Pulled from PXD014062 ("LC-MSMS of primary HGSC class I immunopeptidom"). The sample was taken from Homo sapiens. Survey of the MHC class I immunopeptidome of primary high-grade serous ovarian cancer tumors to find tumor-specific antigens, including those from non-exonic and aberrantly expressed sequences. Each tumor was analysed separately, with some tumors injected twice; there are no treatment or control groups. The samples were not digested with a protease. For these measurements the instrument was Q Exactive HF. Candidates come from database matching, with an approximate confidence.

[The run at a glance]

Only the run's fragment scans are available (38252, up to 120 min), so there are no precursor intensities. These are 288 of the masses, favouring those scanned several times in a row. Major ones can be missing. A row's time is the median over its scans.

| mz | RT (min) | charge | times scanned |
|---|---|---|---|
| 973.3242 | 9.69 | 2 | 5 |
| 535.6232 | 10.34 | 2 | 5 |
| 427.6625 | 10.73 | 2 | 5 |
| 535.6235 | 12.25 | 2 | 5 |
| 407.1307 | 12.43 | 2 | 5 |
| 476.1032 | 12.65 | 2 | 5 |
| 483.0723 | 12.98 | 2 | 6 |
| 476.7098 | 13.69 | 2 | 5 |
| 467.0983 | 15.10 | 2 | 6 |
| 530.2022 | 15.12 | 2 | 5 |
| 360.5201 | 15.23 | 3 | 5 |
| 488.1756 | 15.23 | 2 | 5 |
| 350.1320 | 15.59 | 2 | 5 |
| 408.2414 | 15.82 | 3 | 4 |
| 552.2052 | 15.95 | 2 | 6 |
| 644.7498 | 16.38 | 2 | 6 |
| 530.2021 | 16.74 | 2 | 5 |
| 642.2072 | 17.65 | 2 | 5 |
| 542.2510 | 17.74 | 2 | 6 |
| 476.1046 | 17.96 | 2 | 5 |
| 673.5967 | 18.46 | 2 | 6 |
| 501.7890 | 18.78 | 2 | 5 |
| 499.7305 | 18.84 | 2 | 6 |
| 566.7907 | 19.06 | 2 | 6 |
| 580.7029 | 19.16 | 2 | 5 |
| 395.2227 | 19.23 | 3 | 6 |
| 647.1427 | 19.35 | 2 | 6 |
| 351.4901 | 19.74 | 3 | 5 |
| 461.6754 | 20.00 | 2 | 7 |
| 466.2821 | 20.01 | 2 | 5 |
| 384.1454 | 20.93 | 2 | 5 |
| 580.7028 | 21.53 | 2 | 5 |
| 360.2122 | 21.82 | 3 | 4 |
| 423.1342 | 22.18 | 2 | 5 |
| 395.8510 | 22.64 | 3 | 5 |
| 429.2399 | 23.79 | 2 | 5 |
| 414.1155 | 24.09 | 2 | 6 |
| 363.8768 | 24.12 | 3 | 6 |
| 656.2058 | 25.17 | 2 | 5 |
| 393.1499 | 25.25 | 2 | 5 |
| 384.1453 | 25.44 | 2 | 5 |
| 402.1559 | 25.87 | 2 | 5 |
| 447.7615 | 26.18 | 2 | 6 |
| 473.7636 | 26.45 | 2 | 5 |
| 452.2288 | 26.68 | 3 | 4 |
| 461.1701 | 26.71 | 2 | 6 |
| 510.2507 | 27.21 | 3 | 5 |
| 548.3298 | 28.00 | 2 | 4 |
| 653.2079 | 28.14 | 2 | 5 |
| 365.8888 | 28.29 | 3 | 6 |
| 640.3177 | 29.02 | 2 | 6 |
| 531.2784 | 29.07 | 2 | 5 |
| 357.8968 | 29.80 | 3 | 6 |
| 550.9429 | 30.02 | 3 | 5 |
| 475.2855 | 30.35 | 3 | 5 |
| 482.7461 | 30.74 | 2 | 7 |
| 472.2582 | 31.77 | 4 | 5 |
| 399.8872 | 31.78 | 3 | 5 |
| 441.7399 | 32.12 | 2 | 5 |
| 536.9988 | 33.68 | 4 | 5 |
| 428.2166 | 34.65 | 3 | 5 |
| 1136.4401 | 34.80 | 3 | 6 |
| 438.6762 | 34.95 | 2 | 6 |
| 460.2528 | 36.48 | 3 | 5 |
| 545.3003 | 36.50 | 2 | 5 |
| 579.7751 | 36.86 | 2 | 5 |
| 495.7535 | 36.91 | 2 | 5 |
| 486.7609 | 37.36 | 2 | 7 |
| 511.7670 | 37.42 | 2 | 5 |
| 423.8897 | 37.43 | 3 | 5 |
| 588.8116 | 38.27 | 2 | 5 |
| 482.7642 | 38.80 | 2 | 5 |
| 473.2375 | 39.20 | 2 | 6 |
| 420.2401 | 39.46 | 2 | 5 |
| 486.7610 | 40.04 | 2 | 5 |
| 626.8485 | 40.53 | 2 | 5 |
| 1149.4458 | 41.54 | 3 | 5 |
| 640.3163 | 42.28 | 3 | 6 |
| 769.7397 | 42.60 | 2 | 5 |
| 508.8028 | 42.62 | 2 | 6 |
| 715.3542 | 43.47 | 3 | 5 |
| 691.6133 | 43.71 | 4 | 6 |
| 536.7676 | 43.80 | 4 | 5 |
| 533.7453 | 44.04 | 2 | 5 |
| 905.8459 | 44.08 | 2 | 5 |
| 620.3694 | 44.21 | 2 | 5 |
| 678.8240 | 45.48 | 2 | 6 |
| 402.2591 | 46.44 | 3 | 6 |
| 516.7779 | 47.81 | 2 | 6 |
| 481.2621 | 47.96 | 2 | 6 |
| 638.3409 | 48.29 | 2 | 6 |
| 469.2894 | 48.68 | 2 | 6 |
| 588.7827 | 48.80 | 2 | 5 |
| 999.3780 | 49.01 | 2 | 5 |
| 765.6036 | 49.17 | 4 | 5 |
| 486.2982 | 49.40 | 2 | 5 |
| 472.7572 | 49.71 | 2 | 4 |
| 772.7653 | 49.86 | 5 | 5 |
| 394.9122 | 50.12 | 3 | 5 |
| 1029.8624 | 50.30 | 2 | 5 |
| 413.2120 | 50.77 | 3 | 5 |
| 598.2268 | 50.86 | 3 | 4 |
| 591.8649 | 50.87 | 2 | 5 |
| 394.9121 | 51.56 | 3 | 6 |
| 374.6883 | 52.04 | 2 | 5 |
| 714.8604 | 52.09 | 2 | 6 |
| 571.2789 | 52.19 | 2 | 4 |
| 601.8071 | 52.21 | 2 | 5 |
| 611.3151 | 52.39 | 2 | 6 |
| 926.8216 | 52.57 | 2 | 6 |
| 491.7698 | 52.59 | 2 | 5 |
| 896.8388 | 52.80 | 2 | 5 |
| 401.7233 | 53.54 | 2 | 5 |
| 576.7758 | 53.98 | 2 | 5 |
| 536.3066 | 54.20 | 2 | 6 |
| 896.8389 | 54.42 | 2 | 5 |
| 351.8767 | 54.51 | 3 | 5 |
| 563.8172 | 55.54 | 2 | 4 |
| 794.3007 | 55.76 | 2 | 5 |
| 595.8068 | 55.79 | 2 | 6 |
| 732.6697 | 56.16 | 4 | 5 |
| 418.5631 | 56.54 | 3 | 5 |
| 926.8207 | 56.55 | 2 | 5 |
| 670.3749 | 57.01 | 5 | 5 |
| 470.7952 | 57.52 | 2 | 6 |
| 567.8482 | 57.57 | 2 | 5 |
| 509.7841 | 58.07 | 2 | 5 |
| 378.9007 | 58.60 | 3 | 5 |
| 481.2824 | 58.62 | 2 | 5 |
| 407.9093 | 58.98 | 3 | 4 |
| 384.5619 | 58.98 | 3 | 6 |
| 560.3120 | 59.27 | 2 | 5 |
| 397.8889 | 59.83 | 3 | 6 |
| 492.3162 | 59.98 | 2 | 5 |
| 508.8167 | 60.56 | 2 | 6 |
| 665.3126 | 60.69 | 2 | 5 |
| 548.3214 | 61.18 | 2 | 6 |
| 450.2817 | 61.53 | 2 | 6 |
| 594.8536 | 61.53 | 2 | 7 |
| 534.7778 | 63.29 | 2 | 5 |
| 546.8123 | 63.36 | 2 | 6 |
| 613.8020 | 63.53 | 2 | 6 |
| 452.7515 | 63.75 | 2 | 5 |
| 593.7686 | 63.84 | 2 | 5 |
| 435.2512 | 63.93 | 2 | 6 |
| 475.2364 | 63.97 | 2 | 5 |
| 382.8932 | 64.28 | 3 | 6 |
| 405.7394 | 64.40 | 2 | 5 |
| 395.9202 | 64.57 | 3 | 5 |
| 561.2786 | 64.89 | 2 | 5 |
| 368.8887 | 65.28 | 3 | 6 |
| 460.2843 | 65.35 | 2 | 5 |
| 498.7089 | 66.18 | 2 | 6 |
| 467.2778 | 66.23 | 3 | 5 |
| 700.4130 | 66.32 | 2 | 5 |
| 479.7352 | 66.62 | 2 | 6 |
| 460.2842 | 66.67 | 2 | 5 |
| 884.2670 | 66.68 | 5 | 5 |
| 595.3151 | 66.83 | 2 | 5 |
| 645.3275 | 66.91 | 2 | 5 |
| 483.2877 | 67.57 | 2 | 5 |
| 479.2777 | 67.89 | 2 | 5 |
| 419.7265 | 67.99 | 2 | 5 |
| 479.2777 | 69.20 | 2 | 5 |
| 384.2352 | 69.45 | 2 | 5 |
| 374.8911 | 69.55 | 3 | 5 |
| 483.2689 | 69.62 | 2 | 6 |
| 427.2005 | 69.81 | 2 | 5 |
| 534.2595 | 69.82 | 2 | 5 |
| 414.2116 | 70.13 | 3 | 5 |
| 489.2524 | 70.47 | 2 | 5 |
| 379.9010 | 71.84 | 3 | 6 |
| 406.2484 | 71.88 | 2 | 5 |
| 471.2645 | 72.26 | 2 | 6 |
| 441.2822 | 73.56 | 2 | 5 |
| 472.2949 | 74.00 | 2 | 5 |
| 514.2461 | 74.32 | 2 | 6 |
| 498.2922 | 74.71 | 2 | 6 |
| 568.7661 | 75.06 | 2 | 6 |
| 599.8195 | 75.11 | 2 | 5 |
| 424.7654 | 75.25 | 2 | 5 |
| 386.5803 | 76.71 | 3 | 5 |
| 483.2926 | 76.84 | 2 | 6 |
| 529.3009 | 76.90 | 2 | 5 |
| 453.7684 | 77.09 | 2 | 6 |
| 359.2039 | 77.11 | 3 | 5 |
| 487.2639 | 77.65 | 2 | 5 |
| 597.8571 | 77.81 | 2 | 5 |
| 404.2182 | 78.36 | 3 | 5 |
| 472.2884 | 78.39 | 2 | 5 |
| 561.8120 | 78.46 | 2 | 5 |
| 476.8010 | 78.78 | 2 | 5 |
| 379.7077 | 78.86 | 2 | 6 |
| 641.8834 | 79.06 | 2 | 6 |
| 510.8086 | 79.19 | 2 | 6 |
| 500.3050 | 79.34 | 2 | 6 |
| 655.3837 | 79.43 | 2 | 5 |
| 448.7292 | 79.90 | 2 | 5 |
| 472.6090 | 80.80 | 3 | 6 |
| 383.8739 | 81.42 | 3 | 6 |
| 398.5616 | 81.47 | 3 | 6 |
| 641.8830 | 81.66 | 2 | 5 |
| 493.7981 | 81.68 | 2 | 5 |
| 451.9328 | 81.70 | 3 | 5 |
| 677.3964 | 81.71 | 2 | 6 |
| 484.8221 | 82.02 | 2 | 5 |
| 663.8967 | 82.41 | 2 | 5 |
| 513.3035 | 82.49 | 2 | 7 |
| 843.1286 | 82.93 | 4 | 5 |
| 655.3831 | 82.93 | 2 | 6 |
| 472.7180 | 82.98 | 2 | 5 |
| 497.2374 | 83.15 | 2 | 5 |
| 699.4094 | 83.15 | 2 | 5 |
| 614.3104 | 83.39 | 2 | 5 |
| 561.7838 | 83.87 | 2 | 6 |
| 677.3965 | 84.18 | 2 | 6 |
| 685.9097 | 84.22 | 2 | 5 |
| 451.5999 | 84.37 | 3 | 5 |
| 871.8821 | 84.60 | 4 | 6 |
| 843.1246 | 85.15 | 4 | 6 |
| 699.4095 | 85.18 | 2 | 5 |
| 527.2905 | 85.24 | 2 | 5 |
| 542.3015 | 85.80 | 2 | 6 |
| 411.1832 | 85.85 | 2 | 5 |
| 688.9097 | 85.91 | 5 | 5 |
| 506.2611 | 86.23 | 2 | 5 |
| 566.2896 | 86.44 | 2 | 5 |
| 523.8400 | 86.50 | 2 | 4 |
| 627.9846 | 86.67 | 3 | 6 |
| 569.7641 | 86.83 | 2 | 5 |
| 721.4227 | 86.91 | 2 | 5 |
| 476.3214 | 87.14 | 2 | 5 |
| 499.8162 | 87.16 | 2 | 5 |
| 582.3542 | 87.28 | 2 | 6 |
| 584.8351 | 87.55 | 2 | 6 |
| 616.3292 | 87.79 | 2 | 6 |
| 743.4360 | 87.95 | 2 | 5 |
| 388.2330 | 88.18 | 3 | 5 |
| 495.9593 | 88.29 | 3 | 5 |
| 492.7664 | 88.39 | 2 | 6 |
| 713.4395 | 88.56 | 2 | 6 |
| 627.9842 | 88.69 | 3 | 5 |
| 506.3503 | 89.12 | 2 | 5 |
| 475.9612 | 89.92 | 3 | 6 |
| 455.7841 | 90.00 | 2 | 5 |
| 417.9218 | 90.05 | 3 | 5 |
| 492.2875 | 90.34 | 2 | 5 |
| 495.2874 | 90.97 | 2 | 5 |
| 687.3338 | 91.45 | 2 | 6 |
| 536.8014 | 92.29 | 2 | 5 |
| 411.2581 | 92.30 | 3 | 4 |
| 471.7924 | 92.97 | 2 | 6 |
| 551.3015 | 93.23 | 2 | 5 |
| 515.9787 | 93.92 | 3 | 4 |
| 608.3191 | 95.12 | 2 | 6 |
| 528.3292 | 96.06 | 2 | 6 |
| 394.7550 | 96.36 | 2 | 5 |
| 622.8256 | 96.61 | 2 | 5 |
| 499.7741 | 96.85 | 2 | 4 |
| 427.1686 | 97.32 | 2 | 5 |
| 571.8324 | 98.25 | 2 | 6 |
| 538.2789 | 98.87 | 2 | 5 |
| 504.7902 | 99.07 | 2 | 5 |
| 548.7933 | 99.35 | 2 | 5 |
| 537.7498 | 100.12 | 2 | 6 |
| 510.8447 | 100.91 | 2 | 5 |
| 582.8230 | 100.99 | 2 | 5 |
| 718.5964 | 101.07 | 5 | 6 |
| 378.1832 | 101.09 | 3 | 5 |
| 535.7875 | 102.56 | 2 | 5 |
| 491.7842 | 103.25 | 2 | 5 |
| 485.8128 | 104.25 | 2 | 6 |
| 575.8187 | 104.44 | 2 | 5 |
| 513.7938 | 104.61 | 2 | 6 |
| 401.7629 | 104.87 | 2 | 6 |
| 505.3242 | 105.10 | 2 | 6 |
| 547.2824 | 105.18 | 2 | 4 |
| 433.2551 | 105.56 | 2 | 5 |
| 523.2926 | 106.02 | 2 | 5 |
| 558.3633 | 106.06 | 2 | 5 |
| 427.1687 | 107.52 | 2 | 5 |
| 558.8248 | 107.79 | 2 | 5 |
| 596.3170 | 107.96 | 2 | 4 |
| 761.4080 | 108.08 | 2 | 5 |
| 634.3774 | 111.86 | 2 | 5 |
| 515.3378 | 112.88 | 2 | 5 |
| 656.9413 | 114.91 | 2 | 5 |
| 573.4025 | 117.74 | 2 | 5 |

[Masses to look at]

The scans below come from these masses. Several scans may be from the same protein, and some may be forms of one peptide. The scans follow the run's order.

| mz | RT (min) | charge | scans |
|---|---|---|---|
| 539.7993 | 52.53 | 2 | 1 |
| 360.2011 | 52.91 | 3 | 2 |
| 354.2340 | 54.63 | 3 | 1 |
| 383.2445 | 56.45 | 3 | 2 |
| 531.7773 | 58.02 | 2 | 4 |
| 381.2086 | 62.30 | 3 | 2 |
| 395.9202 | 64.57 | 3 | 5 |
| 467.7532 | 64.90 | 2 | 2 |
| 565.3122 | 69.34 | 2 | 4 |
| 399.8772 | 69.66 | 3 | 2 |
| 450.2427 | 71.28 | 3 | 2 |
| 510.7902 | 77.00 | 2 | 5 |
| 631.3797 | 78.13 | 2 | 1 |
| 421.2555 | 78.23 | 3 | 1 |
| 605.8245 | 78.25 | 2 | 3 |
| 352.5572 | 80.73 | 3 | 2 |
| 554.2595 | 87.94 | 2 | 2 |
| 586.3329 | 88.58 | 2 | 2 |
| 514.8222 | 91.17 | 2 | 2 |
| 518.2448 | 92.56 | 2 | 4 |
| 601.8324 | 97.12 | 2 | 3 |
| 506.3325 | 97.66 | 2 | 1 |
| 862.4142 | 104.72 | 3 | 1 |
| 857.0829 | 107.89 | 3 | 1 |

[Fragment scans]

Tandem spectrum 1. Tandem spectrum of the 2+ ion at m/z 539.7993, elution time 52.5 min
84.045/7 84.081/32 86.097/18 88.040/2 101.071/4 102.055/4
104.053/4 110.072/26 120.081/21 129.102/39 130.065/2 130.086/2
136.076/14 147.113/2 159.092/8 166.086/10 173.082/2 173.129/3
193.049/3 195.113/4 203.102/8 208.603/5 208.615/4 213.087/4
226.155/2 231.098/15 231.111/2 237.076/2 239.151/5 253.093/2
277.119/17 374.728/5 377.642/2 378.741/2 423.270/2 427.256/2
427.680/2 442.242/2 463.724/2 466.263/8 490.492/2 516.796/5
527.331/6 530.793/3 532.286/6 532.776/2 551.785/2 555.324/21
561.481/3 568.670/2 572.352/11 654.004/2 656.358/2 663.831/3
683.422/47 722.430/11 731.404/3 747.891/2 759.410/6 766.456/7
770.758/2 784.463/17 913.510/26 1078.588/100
Assignments:
| m/z | ion |
|---|---|
| 166.086 | y1 |
| 442.242 | b4 |
| 555.324 | b5 |
| 683.422 | b6 |
| 784.463 | b7 |
| 913.510 | b8 |
| 277.119 | y2-H2O |
| 239.151 | b2-NH3 |
| 766.456 | b7-H2O |
| 527.331 | a5 |
| 530.793 | parent-H2O²⁺ |
| 1078.588 | parent |
| 84.045 | immonium E-H2O |
| 84.081 | immonium K-NH3 |
| 86.097 | immonium L/I |
| 88.040 | immonium D |
| 102.055 | immonium E |
| 120.081 | immonium F |
Assignment: VRDALKTEF 99%
Protein: ATP synthase F(1) complex subunit epsilon, mitochondrial (ATP5F1E, P56381) (or a close relative)

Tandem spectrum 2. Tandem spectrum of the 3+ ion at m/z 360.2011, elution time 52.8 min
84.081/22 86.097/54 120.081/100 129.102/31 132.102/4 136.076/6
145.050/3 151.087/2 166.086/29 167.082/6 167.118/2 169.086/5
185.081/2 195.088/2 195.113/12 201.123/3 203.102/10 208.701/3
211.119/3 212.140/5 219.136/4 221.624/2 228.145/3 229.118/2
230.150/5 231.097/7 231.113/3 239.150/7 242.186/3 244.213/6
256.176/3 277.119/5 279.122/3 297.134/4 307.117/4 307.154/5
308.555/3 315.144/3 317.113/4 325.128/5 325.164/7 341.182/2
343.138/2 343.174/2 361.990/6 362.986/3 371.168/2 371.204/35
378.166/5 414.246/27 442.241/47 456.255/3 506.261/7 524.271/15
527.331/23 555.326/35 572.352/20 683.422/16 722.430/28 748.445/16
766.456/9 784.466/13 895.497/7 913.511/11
Same neutral mass as scan 1, at another charge and at about the same time. Recurring here: scan 1's b4, b5, b6, b7, b8 and y1.
Assignments:
| m/z | ion |
|---|---|
| 166.086 | y1 |
| 524.271 | y4 |
| 256.176 | b2 |
| 371.204 | b3 |
| 442.241 | b4 |
| 221.624 | b4²⁺ |
| 555.326 | b5 |
| 683.422 | b6 |
| 784.466 | b7 |
| 913.511 | b8 |
| 277.119 | y2-H2O |
| 378.166 | y3-H2O |
| 506.261 | y4-H2O |
| 239.150 | b2-NH3 |
| 120.081 | b2-NH3²⁺ |
| 766.456 | b7-H2O |
| 895.497 | b8-H2O |
| 414.246 | a4 |
| 527.331 | a5 |
| 203.102 | internal TE-CO |
| 212.140 | internal KT-H2O |
| 230.150 | internal KT |
| 231.097 | internal TE |
| 242.186 | internal LK |
| 343.174 | internal RDA |
| 456.255 | internal RDAL |
| 84.081 | immonium K-NH3 |
| 86.097 | immonium L/I |
Assignment: VRDALKTEF 99%
Protein: ATP synthase F(1) complex subunit epsilon, mitochondrial (ATP5F1E, P56381) (or a close relative)

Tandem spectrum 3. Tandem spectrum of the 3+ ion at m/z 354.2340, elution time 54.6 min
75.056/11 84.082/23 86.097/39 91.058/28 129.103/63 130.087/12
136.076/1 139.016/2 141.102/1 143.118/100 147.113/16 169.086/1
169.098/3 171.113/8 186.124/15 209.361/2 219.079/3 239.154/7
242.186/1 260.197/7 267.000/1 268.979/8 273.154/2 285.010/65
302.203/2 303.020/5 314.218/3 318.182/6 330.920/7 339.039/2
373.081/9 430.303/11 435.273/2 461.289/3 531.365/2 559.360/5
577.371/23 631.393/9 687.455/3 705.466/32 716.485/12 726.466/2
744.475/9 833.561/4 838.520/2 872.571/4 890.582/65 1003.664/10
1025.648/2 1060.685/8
Assignments:
| m/z | ion |
|---|---|
| 147.113 | y1 |
| 260.197 | y2 |
| 430.303 | y4 |
| 577.371 | y5 |
| 705.466 | y6 |
| 833.561 | y7 |
| 890.582 | y8 |
| 1003.664 | y9 |
| 171.113 | b2 |
| 631.393 | b6 |
| 129.103 | y1-H2O |
| 130.087 | y1-NH3 |
| 242.186 | y2-H2O |
| 143.118 | a2 |
| 1060.685 | parent |
| 186.124 | internal GK |
| 314.218 | internal GKK |
| 318.182 | internal FGL |
| 461.289 | internal GKKF |
| 84.082 | immonium K-NH3 |
| 86.097 | immonium L/I |
Assignment: GIGKKFGLLK 99%
Protein: Adipogenesis regulatory factor (ADIRF, Q15847)

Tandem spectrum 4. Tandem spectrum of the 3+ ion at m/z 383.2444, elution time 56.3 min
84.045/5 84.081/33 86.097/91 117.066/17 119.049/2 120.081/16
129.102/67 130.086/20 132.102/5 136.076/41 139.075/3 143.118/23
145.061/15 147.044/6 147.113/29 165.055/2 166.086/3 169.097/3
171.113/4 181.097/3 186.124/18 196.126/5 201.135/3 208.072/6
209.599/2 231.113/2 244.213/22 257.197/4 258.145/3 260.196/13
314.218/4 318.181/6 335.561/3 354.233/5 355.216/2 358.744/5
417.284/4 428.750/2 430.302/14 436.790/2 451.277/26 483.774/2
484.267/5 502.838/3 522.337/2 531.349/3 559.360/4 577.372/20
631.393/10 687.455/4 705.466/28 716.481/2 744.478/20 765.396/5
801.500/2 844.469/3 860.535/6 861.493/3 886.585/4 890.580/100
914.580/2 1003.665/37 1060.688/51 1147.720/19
Relative to scan 3, this peptide measures about 87.03 Da heavier. Recurring here: scan 3's y1, y2, y4, y5, y6, y8 and y9. Shifted by that mass: that scan's b2 to 258.145 (b3 here).
Assignments:
| m/z | ion |
|---|---|
| 147.113 | y1 |
| 260.196 | y2 |
| 430.302 | y4 |
| 577.372 | y5 |
| 705.466 | y6 |
| 417.284 | y7²⁺ |
| 890.580 | y8 |
| 1003.665 | y9 |
| 1060.688 | y10 |
| 354.233 | y10³⁺ |
| 145.061 | b2 |
| 258.145 | b3 |
| 129.102 | y1-H2O |
| 130.086 | y1-NH3 |
| 522.337 | y10-NH3²⁺ |
| 117.066 | a2 |
| 1147.720 | parent |
| 143.118 | internal GI-CO |
| 171.113 | internal GI |
| 186.124 | internal GK |
| 257.197 | internal KK |
| 314.218 | internal GKK |
| 318.181 | internal FGL |
| 84.081 | immonium K-NH3 |
| 86.097 | immonium L/I |
| 120.081 | immonium F |
Assignment: SGIGKKFGLLK 99%
Protein: Adipogenesis regulatory factor (ADIRF, Q15847)

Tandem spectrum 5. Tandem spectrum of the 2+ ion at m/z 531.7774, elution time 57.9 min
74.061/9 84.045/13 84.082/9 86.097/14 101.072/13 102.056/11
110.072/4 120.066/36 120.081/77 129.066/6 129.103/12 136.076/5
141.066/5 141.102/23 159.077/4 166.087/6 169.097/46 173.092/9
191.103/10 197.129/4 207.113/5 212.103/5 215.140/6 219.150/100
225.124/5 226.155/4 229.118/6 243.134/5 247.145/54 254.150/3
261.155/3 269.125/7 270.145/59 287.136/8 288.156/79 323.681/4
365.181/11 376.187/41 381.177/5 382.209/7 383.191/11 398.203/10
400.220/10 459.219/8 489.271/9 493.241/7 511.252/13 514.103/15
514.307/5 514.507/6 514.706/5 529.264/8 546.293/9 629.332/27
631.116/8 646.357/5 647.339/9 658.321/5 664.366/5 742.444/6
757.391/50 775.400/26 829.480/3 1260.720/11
Assignments:
| m/z | ion |
|---|---|
| 120.066 | y1 |
| 191.103 | y2 |
| 288.156 | y3 |
| 247.145 | b2 |
| 376.187 | b3 |
| 489.271 | b4 |
| 546.293 | b5 |
| 647.339 | b6 |
| 775.400 | b7 |
| 102.056 | y1-H2O |
| 173.092 | y2-H2O |
| 270.145 | y3-H2O |
| 398.203 | y4-H2O |
| 629.332 | b6-H2O |
| 757.391 | b7-H2O |
| 219.150 | a2 |
| 141.066 | internal GT-H2O |
| 141.102 | internal PA-CO |
| 159.077 | internal GT |
| 169.097 | internal PA |
| 215.140 | internal EL-CO |
| 225.124 | internal EL-H2O |
| 229.118 | internal VE |
| 243.134 | internal EL |
| 269.125 | internal GTQ-H2O |
| 287.136 | internal GTQ |
| 400.220 | internal LGTQ |
| 74.061 | immonium T |
| 84.045 | immonium E-H2O |
| 86.097 | immonium L/I |
| 101.072 | immonium Q |
| 120.081 | immonium F |
Assignment: FVELGTQPAT 99%
Protein: Apolipoprotein A-II (APOA2, P02652)

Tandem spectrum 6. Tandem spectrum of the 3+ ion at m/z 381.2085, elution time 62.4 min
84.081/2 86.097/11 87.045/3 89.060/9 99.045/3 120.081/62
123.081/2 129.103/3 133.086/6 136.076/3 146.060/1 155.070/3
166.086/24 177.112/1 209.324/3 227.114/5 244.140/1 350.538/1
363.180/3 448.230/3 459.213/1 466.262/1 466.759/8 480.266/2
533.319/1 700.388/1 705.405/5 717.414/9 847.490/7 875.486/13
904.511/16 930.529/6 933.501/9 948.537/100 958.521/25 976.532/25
Assignments:
| m/z | ion |
|---|---|
| 166.086 | y1 |
| 244.140 | b2 |
| 448.230 | b4 |
| 717.414 | b6 |
| 875.486 | b8 |
| 976.532 | b9 |
| 227.114 | b2-NH3 |
| 700.388 | b6-NH3 |
| 958.521 | b9-H2O |
| 847.490 | a8 |
| 948.537 | a9 |
| 86.097 | immonium L/I |
| 120.081 | immonium F |
Assignment: SRFGIRTGTF 99%
Protein: E3 ubiquitin-protein ligase RNF103 (RNF103, O00237)

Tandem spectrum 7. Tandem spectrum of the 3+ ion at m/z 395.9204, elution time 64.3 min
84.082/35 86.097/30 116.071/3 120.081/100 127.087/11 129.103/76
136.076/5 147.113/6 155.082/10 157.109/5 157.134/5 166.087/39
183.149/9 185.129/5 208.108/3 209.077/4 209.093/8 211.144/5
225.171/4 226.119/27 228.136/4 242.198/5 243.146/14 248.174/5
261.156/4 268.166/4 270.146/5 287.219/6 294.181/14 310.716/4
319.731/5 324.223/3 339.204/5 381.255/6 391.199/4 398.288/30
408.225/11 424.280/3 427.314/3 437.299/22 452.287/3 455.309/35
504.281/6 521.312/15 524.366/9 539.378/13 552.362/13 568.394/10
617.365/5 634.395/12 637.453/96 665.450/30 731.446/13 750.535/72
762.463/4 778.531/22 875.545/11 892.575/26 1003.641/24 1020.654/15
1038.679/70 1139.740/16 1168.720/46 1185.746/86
Assignments:
| m/z | ion |
|---|---|
| 166.087 | y1 |
| 294.181 | y2 |
| 408.225 | y3 |
| 521.312 | y4 |
| 261.156 | y4²⁺ |
| 634.395 | y5 |
| 731.446 | y6 |
| 398.288 | b3 |
| 455.309 | b4 |
| 552.362 | b5 |
| 665.450 | b6 |
| 778.531 | b7 |
| 892.575 | b8 |
| 391.199 | y3-NH3 |
| 504.281 | y4-NH3 |
| 617.365 | y5-NH3 |
| 127.087 | b2-NH3²⁺ |
| 437.299 | b4-H2O |
| 324.223 | b6-H2O²⁺ |
| 875.545 | b8-NH3 |
| 1003.641 | b9-NH3 |
| 242.198 | a2 |
| 427.314 | a4 |
| 524.366 | a5 |
| 637.453 | a6 |
| 750.535 | a7 |
| 1185.746 | parent |
| 155.082 | internal GP |
| 183.149 | internal PL-CO |
| 211.144 | internal PL |
| 228.136 | internal LN |
| 243.146 | internal NK |
| 268.166 | internal GPL |
| 84.082 | immonium K-NH3 |
| 86.097 | immonium L/I |
| 120.081 | immonium F |
Assignment: RLKGPLLNKF 99%
Protein: Complement C3 (C3, P01024)

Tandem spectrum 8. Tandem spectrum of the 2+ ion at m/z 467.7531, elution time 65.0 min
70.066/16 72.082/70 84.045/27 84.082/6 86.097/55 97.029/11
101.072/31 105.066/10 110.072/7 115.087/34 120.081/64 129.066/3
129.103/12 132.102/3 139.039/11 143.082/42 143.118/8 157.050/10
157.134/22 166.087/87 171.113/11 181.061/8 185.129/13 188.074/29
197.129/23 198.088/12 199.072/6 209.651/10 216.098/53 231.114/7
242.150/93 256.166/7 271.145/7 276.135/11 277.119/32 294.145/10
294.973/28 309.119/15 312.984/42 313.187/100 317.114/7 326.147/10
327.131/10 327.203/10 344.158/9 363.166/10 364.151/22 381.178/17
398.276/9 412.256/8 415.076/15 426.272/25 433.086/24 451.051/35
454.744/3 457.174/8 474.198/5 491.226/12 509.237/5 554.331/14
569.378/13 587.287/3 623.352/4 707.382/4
Assignments:
| m/z | ion |
|---|---|
| 166.087 | y1 |
| 294.145 | y2 |
| 381.178 | y3 |
| 509.237 | y4 |
| 143.082 | b2 |
| 242.150 | b3 |
| 313.187 | b4 |
| 426.272 | b5 |
| 554.331 | b6 |
| 276.135 | y2-H2O |
| 277.119 | y2-NH3 |
| 363.166 | y3-H2O |
| 364.151 | y3-NH3 |
| 491.226 | y4-H2O |
| 623.352 | b7-H2O |
| 115.087 | a2 |
| 398.276 | a5 |
| 143.118 | internal AV-CO |
| 157.134 | internal AI-CO |
| 171.113 | internal AV |
| 185.129 | internal AI |
| 198.088 | internal QS-H2O |
| 216.098 | internal QS |
| 326.147 | internal QSQ-H2O |
| 344.158 | internal QSQ |
| 412.256 | internal VAIQ |
| 72.082 | immonium V |
| 84.045 | immonium Q-NH3 |
| 86.097 | immonium L/I |
| 101.072 | immonium Q |
| 120.081 | immonium F |
Assignment: AAVAIQSQF 99%
Protein: Calmodulin regulator protein PCP4 (PCP4, P48539)

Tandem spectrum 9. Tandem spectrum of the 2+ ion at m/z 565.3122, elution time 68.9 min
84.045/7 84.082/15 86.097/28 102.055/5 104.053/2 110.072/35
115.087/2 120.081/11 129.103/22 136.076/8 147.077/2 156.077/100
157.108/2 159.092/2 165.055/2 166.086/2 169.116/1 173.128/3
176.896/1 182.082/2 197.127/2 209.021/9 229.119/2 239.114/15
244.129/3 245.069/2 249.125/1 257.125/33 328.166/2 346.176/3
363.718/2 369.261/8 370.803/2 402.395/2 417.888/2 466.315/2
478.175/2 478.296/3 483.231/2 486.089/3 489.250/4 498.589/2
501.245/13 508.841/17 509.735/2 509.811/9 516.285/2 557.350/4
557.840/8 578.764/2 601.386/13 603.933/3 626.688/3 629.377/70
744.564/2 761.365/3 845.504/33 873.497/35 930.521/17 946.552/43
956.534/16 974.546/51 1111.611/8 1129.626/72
Assignments:
| m/z | ion |
|---|---|
| 156.077 | y1 |
| 257.125 | y2 |
| 501.245 | y4 |
| 761.365 | y6 |
| 369.261 | b3 |
| 466.315 | b4 |
| 629.377 | b5 |
| 363.718 | b6²⁺ |
| 873.497 | b7 |
| 974.546 | b8 |
| 239.114 | y2-H2O |
| 483.231 | y4-H2O |
| 956.534 | b8-H2O |
| 601.386 | a5 |
| 845.504 | a7 |
| 946.552 | a8 |
| 249.125 | internal FT |
| 328.166 | internal PFT-H2O |
| 346.176 | internal PFT |
| 86.097 | immonium L/I |
| 110.072 | immonium H |
| 120.081 | immonium F |
| 136.076 | immonium Y |
Assignment: RVLPYPFTH 99%
Protein: U3 small nucleolar RNA-associated protein 14 homolog A (UTP14A, Q9BVJ6)

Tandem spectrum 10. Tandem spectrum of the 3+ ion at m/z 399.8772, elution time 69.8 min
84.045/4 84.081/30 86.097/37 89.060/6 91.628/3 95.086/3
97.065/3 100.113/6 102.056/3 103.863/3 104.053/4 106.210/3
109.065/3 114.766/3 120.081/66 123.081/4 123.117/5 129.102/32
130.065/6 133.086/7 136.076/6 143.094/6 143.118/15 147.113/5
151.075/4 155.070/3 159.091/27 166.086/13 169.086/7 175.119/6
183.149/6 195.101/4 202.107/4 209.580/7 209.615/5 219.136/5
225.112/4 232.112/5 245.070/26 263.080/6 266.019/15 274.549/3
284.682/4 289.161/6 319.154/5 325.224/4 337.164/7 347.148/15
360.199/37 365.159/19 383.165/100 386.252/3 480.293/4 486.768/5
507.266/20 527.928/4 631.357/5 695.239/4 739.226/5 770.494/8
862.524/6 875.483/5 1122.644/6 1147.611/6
Assignments:
| m/z | ion |
|---|---|
| 175.119 | y1 |
| 289.161 | y2 |
| 360.199 | y3 |
| 507.266 | y4 |
| 84.081 | immonium K-NH3 |
| 120.081 | immonium F |
| 136.076 | immonium Y |
| 159.091 | immonium W |
Assignment: KVYNWFANR 95%
Protein: Homeobox-containing protein 1 (HMBOX1, Q6NT76)

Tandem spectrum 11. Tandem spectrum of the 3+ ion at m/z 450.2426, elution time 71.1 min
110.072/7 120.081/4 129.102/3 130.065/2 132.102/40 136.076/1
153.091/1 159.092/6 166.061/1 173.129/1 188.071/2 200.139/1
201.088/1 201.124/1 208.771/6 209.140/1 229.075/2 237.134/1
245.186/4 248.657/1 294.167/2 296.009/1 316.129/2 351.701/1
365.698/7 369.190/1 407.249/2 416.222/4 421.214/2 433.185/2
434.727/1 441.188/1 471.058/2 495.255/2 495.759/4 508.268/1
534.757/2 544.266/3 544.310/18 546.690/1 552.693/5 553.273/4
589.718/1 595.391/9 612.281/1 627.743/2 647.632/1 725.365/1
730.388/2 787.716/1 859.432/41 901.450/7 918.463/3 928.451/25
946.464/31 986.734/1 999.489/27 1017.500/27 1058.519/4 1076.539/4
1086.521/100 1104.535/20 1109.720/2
Assignments:
| m/z | ion |
|---|---|
| 132.102 | y1 |
| 245.186 | y2 |
| 294.167 | b2 |
| 407.249 | b3 |
| 544.310 | b4 |
| 730.388 | b5 |
| 365.698 | b5²⁺ |
| 859.432 | b6 |
| 946.464 | b7 |
| 1017.500 | b8 |
| 1104.535 | b9 |
| 421.214 | b6-H2O²⁺ |
| 928.451 | b7-H2O |
| 999.489 | b8-H2O |
| 1086.521 | b9-H2O |
| 918.463 | a7 |
| 1076.539 | a9 |
| 173.129 | internal SL-CO |
| 201.124 | internal SL |
| 316.129 | internal WE |
| 110.072 | immonium H |
| 159.092 | immonium W |
Assignment: HRIHWESASLL 99%
Protein: Complement C3 (C3, P01024)

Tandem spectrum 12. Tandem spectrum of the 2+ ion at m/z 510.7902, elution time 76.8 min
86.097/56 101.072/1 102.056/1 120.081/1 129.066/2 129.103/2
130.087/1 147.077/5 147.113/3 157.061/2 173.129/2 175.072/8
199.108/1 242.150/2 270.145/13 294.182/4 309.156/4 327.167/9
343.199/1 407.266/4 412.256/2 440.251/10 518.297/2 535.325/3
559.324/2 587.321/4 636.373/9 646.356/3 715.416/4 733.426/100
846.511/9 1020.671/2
Assignments:
| m/z | ion |
|---|---|
| 147.113 | y1 |
| 294.182 | y2 |
| 407.266 | y3 |
| 535.325 | y4 |
| 636.373 | y5 |
| 733.426 | y6 |
| 846.511 | y7 |
| 175.072 | b2 |
| 129.103 | y1-H2O |
| 130.087 | y1-NH3 |
| 518.297 | y4-NH3 |
| 715.416 | y6-H2O |
| 157.061 | b2-H2O |
| 270.145 | b3-H2O |
| 147.077 | a2 |
| 199.108 | internal PT |
| 242.150 | internal QL |
| 309.156 | internal PTQ-H2O |
| 327.167 | internal PTQ |
| 343.199 | internal TQL |
| 440.251 | internal LPTQ |
| 587.321 | internal PTQLF |
| 86.097 | immonium L/I |
| 101.072 | immonium Q |
| 120.081 | immonium F |
Assignment: SSLPTQLFK 99%
Protein: Insulin-like growth factor 1 (IGF1, P05019)

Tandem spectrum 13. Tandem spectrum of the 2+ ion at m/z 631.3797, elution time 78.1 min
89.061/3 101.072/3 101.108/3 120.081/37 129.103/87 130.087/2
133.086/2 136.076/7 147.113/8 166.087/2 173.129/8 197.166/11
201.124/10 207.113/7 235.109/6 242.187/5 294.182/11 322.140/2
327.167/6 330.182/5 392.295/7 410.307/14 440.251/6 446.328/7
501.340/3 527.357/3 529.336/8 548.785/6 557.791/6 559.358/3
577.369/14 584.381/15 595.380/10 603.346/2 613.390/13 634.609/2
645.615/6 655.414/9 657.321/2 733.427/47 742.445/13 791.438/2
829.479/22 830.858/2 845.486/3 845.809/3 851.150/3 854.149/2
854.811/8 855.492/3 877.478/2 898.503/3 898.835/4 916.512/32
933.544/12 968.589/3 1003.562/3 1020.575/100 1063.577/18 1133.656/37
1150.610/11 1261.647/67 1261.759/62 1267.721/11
Against scan 12, this peptide measures about 241.18 Da heavier. Shared peaks include scan 12's y1, y2 and y6.
Assignments:
| m/z | ion |
|---|---|
| 147.113 | y1 |
| 294.182 | y2 |
| 733.427 | y6 |
| 933.544 | y8 |
| 1020.575 | y9 |
| 1133.656 | y10 |
| 242.187 | b2 |
| 529.336 | b5 |
| 855.492 | b8 |
| 968.589 | b9 |
| 129.103 | y1-H2O |
| 130.087 | y1-NH3 |
| 829.479 | y7-NH3 |
| 916.512 | y8-NH3 |
| 101.108 | a1 |
| 501.340 | a5 |
| 1261.759 | parent |
| 327.167 | internal PTQ |
| 440.251 | internal LPTQ |
| 101.072 | immonium Q |
| 120.081 | immonium F |
Assignment: KISSLPTQLFK 99%
Protein: Insulin-like growth factor 1 (IGF1, P05019)

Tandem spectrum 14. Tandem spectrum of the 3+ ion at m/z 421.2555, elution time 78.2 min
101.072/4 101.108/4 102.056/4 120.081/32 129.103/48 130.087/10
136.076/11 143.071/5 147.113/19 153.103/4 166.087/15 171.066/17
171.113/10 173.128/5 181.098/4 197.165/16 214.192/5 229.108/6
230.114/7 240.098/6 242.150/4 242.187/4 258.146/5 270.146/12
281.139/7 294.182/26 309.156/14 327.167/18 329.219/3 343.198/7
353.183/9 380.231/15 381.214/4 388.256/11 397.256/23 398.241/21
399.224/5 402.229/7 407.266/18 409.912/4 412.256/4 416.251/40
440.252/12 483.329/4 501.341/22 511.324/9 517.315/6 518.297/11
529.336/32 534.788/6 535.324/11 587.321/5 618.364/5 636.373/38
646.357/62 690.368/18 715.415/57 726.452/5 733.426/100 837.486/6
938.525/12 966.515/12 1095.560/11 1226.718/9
The same neutral mass as scan 13, at another charge and at about the same time. Shared peaks include that scan's b2, b5, y1, y2 and y6.
Assignments:
| m/z | ion |
|---|---|
| 147.113 | y1 |
| 294.182 | y2 |
| 407.266 | y3 |
| 535.324 | y4 |
| 636.373 | y5 |
| 733.426 | y6 |
| 242.187 | b2 |
| 329.219 | b3 |
| 416.251 | b4 |
| 529.336 | b5 |
| 129.103 | y1-H2O |
| 130.087 | y1-NH3 |
| 517.315 | y4-H2O |
| 518.297 | y4-NH3 |
| 618.364 | y5-H2O |
| 715.415 | y6-H2O |
| 398.241 | b4-H2O |
| 399.224 | b4-NH3 |
| 511.324 | b5-H2O |
| 837.486 | b8-H2O |
| 101.108 | a1 |
| 214.192 | a2 |
| 388.256 | a4 |
| 501.341 | a5 |
| 230.114 | internal TQ |
| 242.150 | internal QL |
| 309.156 | internal PTQ-H2O |
| 327.167 | internal PTQ |
| 343.198 | internal TQL |
| 440.252 | internal LPTQ |
| 587.321 | internal PTQLF |
| 101.072 | immonium Q |
| 120.081 | immonium F |
Assignment: KISSLPTQLFK 99%
Protein: Insulin-like growth factor 1 (IGF1, P05019)

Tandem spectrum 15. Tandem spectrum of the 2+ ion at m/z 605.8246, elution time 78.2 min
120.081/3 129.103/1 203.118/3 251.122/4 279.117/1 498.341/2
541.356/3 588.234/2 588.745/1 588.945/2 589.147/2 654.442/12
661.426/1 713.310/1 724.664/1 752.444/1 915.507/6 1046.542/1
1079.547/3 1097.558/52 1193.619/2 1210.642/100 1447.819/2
Assignments:
| m/z | ion |
|---|---|
| 498.341 | y4 |
| 654.442 | y5 |
| 279.117 | b2 |
| 713.310 | b5 |
| 1079.547 | b8 |
| 752.444 | y6-NH3 |
| 915.507 | y7-NH3 |
| 1046.542 | y8-NH3 |
| 251.122 | a2 |
| 1210.642 | parent |
| 120.081 | immonium F |
Assignment: FMYDRPLRL 99%
Protein: Collagen alpha-3(VI) chain (COL6A3, P12111)

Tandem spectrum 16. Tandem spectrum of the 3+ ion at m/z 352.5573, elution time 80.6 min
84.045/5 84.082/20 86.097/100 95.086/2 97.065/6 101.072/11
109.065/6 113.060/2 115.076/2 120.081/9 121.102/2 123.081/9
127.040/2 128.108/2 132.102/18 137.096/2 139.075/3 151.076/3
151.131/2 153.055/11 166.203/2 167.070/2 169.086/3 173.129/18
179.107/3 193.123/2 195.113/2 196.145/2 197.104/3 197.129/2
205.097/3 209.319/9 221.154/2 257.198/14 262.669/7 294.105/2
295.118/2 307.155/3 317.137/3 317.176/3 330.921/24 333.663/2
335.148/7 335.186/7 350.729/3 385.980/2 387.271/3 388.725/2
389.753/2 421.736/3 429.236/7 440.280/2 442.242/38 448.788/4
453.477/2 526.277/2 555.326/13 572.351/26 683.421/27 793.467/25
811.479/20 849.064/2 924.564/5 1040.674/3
Assignments:
| m/z | ion |
|---|---|
| 132.102 | y1 |
| 442.242 | b4 |
| 555.326 | b5 |
| 683.421 | b6 |
| 811.479 | b7 |
| 924.564 | b8 |
| 197.104 | b2-NH3 |
| 793.467 | b7-H2O |
| 84.045 | immonium Q-NH3 |
| 84.082 | immonium K-NH3 |
| 86.097 | immonium L/I |
| 101.072 | immonium Q |
Assignment: GRIDIKQLI 90%
Protein: Sterol O-acyltransferase 1 (SOAT1, P35610)

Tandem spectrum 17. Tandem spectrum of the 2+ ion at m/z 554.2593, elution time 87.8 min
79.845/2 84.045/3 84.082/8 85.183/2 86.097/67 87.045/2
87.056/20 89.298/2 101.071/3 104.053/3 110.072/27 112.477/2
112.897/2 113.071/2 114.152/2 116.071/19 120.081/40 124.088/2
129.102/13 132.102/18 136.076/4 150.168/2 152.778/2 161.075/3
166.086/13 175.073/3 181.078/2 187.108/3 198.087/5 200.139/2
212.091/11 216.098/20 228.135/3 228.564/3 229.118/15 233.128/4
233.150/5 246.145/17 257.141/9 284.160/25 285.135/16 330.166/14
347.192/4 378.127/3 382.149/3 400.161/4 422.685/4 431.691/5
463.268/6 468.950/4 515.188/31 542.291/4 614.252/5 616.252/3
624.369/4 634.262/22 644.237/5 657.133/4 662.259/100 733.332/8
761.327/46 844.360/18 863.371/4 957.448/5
Assignments:
| m/z | ion |
|---|---|
| 132.102 | y1 |
| 246.145 | y2 |
| 347.192 | y3 |
| 285.135 | b2 |
| 400.161 | b3 |
| 515.188 | b4 |
| 662.259 | b5 |
| 761.327 | b6 |
| 431.691 | b7²⁺ |
| 228.135 | y2-H2O |
| 229.118 | y2-NH3 |
| 330.166 | y3-NH3 |
| 382.149 | b3-H2O |
| 844.360 | b7-H2O |
| 422.685 | b7-H2O²⁺ |
| 257.141 | a2 |
| 634.262 | a5 |
| 733.332 | a6 |
| 198.087 | internal TN-H2O |
| 216.098 | internal TN |
| 378.127 | internal FDD |
| 86.097 | immonium L/I |
| 87.056 | immonium N |
| 110.072 | immonium H |
| 120.081 | immonium F |
Assignment: HFDDFVTNL 99%
Protein: Sterol O-acyltransferase 1 (SOAT1, P35610)

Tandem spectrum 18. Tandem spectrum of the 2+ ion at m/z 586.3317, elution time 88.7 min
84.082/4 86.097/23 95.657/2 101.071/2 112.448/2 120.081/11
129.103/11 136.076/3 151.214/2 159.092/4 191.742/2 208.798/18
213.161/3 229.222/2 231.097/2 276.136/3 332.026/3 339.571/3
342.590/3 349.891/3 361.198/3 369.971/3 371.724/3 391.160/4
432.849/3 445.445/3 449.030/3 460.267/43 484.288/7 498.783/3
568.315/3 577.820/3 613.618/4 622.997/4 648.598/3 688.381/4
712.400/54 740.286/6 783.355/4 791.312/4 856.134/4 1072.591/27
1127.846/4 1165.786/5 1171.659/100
Assignments:
| m/z | ion |
|---|---|
| 460.267 | y3 |
| 688.381 | y5 |
| 1072.591 | y8 |
| 213.161 | b2 |
| 484.288 | b4 |
| 712.400 | b6 |
| 577.820 | parent-NH3²⁺ |
| 1171.659 | parent |
| 86.097 | immonium L/I |
Assignment: VLRDLDRER 85%
Protein: Cadherin-23 (CDH23, Q9H251)

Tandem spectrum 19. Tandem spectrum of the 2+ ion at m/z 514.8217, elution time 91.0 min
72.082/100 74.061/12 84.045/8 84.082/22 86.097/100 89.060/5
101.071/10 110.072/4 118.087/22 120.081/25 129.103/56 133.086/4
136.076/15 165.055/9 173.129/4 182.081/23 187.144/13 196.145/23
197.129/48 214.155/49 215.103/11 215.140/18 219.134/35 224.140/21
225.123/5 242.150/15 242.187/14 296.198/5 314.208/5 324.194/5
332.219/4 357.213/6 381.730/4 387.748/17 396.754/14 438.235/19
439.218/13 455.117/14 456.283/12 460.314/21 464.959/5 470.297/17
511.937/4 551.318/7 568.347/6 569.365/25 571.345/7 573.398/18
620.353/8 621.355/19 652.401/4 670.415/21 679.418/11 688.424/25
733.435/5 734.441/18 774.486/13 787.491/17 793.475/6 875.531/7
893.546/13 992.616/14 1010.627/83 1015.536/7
Assignments:
| m/z | ion |
|---|---|
| 118.087 | y1 |
| 219.134 | y2 |
| 332.219 | y3 |
| 460.314 | y4 |
| 573.398 | y5 |
| 688.424 | y6 |
| 787.491 | y7 |
| 242.150 | b2 |
| 456.283 | b8²⁺ |
| 314.208 | y3-H2O |
| 670.415 | y6-H2O |
| 224.140 | b2-H2O |
| 225.123 | b2-NH3 |
| 324.194 | b3-NH3 |
| 438.235 | b4-H2O |
| 439.218 | b4-NH3 |
| 551.318 | b5-H2O |
| 679.418 | b6-H2O |
| 793.475 | b7-NH3 |
| 396.754 | b7-H2O²⁺ |
| 893.546 | b8-H2O |
| 101.071 | a1 |
| 214.155 | a2 |
| 187.144 | internal LT-CO |
| 197.129 | internal LT-H2O |
| 215.103 | internal VD |
| 215.140 | internal LT |
| 242.187 | internal LK |
| 357.213 | internal DLK |
| 470.297 | internal DLKL |
| 72.082 | immonium V |
| 74.061 | immonium T |
| 84.045 | immonium Q-NH3 |
| 84.082 | immonium K-NH3 |
| 86.097 | immonium L/I |
Assignment: QLVDLKLTV 99%
Protein: Microtubule-associated protein RP/EB family member 3 (MAPRE3, Q9UPY8)

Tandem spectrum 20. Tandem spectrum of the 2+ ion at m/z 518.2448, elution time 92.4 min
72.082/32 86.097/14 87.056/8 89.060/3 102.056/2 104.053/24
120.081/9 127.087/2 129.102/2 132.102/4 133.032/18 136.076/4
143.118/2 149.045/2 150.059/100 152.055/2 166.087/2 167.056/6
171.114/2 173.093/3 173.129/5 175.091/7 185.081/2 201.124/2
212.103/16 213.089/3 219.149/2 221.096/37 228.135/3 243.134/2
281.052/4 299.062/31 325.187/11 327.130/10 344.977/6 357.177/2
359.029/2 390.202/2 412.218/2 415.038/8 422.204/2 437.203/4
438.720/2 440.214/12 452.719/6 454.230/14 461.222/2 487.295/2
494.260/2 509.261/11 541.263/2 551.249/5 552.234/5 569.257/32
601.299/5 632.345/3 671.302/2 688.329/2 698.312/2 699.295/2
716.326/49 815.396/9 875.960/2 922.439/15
Assignments:
| m/z | ion |
|---|---|
| 150.059 | y1 |
| 221.096 | y2 |
| 213.089 | b2 |
| 327.130 | b3 |
| 440.214 | b4 |
| 569.257 | b5 |
| 716.326 | b6 |
| 815.396 | b7 |
| 422.204 | b4-H2O |
| 551.249 | b5-H2O |
| 552.234 | b5-NH3 |
| 698.312 | b6-H2O |
| 699.295 | b6-NH3 |
| 412.218 | a4 |
| 541.263 | a5 |
| 688.329 | a6 |
| 143.118 | internal VA-CO |
| 171.114 | internal VA |
| 212.103 | internal PN |
| 228.135 | internal NL |
| 243.134 | internal LE |
| 325.187 | internal PNL |
| 357.177 | internal NLE |
| 390.202 | internal LEF |
| 454.230 | internal PNLE |
| 601.299 | internal PNLEF |
| 72.082 | immonium V |
| 86.097 | immonium L/I |
| 87.056 | immonium N |
| 102.056 | immonium E |
| 104.053 | immonium M |
| 120.081 | immonium F |
Assignment: DPNLEFVAM 99%
Protein: GTP-binding nuclear protein Ran (RAN, P62826)

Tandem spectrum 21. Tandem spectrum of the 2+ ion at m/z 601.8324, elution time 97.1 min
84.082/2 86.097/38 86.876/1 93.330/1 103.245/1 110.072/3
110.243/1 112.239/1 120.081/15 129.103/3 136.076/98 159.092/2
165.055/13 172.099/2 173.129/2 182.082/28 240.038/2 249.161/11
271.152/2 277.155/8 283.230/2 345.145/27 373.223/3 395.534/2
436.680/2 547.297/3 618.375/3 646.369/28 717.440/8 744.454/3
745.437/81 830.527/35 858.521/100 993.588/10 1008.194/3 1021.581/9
Assignments:
| m/z | ion |
|---|---|
| 182.082 | y1 |
| 345.145 | y2 |
| 271.152 | b2 |
| 547.297 | b4 |
| 646.369 | b5 |
| 745.437 | b6 |
| 373.223 | b6²⁺ |
| 858.521 | b7 |
| 1021.581 | b8 |
| 618.375 | a5 |
| 717.440 | a6 |
| 830.527 | a7 |
| 993.588 | a8 |
| 249.161 | internal YL-CO |
| 277.155 | internal YL |
| 86.097 | immonium L/I |
| 136.076 | immonium Y |
Assignment: NRYLVVLYY 99%
Protein: Splicing factor 3B subunit 6 (SF3B6, Q9Y3B4)

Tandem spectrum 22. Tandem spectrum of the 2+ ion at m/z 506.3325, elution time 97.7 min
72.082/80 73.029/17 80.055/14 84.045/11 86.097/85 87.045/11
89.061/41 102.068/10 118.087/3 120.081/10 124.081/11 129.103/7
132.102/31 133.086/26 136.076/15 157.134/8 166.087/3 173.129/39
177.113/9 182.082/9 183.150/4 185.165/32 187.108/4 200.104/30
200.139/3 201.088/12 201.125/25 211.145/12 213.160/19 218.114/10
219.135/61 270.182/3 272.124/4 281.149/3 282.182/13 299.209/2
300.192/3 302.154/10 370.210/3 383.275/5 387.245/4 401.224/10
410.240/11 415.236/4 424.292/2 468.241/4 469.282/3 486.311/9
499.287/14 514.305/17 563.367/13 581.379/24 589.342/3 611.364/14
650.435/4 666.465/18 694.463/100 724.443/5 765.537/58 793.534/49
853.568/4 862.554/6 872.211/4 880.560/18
Assignments:
| m/z | ion |
|---|---|
| 132.102 | y1 |
| 219.135 | y2 |
| 383.275 | b3 |
| 581.379 | b5 |
| 694.463 | b6 |
| 793.534 | b7 |
| 880.560 | b8 |
| 201.125 | y2-H2O |
| 300.192 | y3-H2O |
| 563.367 | b5-H2O |
| 862.554 | b8-H2O |
| 666.465 | a6 |
| 765.537 | a7 |
| 183.150 | internal IP-CO |
| 187.108 | internal VS |
| 211.145 | internal IP |
| 72.082 | immonium V |
| 86.097 | immonium L/I |
Assignment: RLIPTLVSI 90%
Protein: Importin-9 (IPO9, Q96P70)
Probably mixed in: VLMGLPLAQA (2+, m/z 506.80): b2 213.160, y2 218.114, b4 401.224, y5 499.287, b5 514.305, b6 611.364, b7 724.443

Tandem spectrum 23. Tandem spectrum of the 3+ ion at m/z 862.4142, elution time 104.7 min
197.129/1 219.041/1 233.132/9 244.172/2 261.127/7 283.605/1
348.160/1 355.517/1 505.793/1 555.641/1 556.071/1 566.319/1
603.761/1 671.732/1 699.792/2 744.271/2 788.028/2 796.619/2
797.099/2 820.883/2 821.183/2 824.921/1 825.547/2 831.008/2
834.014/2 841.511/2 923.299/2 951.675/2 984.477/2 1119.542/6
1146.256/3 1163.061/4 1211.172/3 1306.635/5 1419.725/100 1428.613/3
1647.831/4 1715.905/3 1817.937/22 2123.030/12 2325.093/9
Assignments:
| m/z | ion |
|---|---|
| 1419.725 | y12 |
| 1647.831 | y14 |
| 1817.937 | y16 |
| 2123.030 | y19 |
| 1119.542 | y20²⁺ |
| 2325.093 | y21 |
| 1163.061 | y21²⁺ |
| 261.127 | b2 |
| 348.160 | b3 |
| 197.129 | b2-CH4SO |
| 233.132 | a2 |
Assignment: M(ox)LSDSSMGLLDPSVEETFRADRL 90%
Protein: CREB-regulated transcription coactivator 3 (CRTC3, Q6UUV7)

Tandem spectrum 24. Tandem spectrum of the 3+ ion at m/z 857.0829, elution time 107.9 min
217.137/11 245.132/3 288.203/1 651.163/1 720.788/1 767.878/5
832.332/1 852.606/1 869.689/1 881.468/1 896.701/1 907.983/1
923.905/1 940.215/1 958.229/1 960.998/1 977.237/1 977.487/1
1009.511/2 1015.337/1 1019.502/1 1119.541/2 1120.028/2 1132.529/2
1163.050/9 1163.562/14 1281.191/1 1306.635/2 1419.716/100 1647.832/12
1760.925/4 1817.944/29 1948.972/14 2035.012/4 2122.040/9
Relative to scan 23, this peptide measures about 15.99 Da lighter. Shared peaks include that scan's y12, y14, y16, y20²⁺ and y21²⁺. Shifted by that mass: scan 23's b2 to 245.132.
Assignments:
| m/z | ion |
|---|---|
| 288.203 | y2 |
| 1419.716 | y12 |
| 767.878 | y13²⁺ |
| 1647.832 | y14 |
| 1760.925 | y15 |
| 1817.944 | y16 |
| 1948.972 | y17 |
| 1119.541 | y20²⁺ |
| 1163.050 | y21²⁺ |
| 245.132 | b2 |
| 1009.511 | y18-H2O²⁺ |
| 1132.529 | b21-H2O²⁺ |
| 217.137 | a2 |
Assignment: MLSDSSMGLLDPSVEETFRADRL 90%
Protein: CREB-regulated transcription coactivator 3 (CRTC3, Q6UUV7)

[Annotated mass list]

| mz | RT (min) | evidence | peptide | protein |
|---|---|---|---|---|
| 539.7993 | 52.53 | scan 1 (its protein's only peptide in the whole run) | VRDALKTEF | ATP5F1E (or a close relative) (rests on one peptide) |
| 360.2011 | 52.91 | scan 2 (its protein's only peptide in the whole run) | VRDALKTEF | ATP5F1E (or a close relative) (rests on one peptide) |
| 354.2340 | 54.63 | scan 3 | GIGKKFGLLK | ADIRF |
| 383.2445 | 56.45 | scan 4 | SGIGKKFGLLK | ADIRF |
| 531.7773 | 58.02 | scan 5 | FVELGTQPAT | APOA2 |
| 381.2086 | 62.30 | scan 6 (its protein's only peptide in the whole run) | SRFGIRTGTF | RNF103 (rests on one peptide) |
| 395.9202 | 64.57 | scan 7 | RLKGPLLNKF | C3 |
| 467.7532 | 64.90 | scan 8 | AAVAIQSQF | PCP4 |
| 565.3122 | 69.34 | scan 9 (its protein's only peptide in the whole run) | RVLPYPFTH | UTP14A (rests on one peptide) |
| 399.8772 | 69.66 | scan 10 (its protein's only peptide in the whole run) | KVYNWFANR | HMBOX1 (rests on one peptide) |
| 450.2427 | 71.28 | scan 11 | HRIHWESASLL | C3 |
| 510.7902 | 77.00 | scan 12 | SSLPTQLFK | IGF1 |
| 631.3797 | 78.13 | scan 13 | KISSLPTQLFK | IGF1 |
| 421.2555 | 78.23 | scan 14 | KISSLPTQLFK | IGF1 |
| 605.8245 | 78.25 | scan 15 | FMYDRPLRL | COL6A3 |
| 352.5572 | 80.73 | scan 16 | GRIDIKQLI | SOAT1 |
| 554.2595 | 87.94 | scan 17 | HFDDFVTNL | SOAT1 |
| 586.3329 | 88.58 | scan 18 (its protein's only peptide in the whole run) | VLRDLDRER | CDH23 (rests on one peptide) |
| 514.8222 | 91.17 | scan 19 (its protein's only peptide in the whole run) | QLVDLKLTV | MAPRE3 (rests on one peptide) |
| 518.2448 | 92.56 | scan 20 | DPNLEFVAM | RAN |
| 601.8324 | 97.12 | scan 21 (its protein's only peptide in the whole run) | NRYLVVLYY | SF3B6 (rests on one peptide) |
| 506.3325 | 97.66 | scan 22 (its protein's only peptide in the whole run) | RLIPTLVSI | IPO9 (rests on one peptide) |
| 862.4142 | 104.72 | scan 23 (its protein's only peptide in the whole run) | M(ox)LSDSSMGLLDPSVEETFRADRL | CRTC3 (rests on one peptide) |
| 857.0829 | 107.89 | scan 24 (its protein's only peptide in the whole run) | MLSDSSMGLLDPSVEETFRADRL | CRTC3 (rests on one peptide) |

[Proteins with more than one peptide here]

- Scans 3 and 4: 2 peptides of Adipogenesis regulatory factor (ADIRF, Q15847). These scans cover residues 66-76 of its 76 residues.
- Scans 7 and 11: 2 peptides of Complement C3 (C3, P01024). These scans cover residues 1201-1210 and 1309-1319 of its 1663 residues.
- Scans 12, 13 and 14: 2 peptides of Insulin-like growth factor 1 (IGF1, P05019). These scans cover residues 3-13 of its 195 residues.
- Scans 16 and 17: 2 peptides of Sterol O-acyltransferase 1 (SOAT1, P35610). These scans cover residues 40-48 and 72-80 of its 550 residues.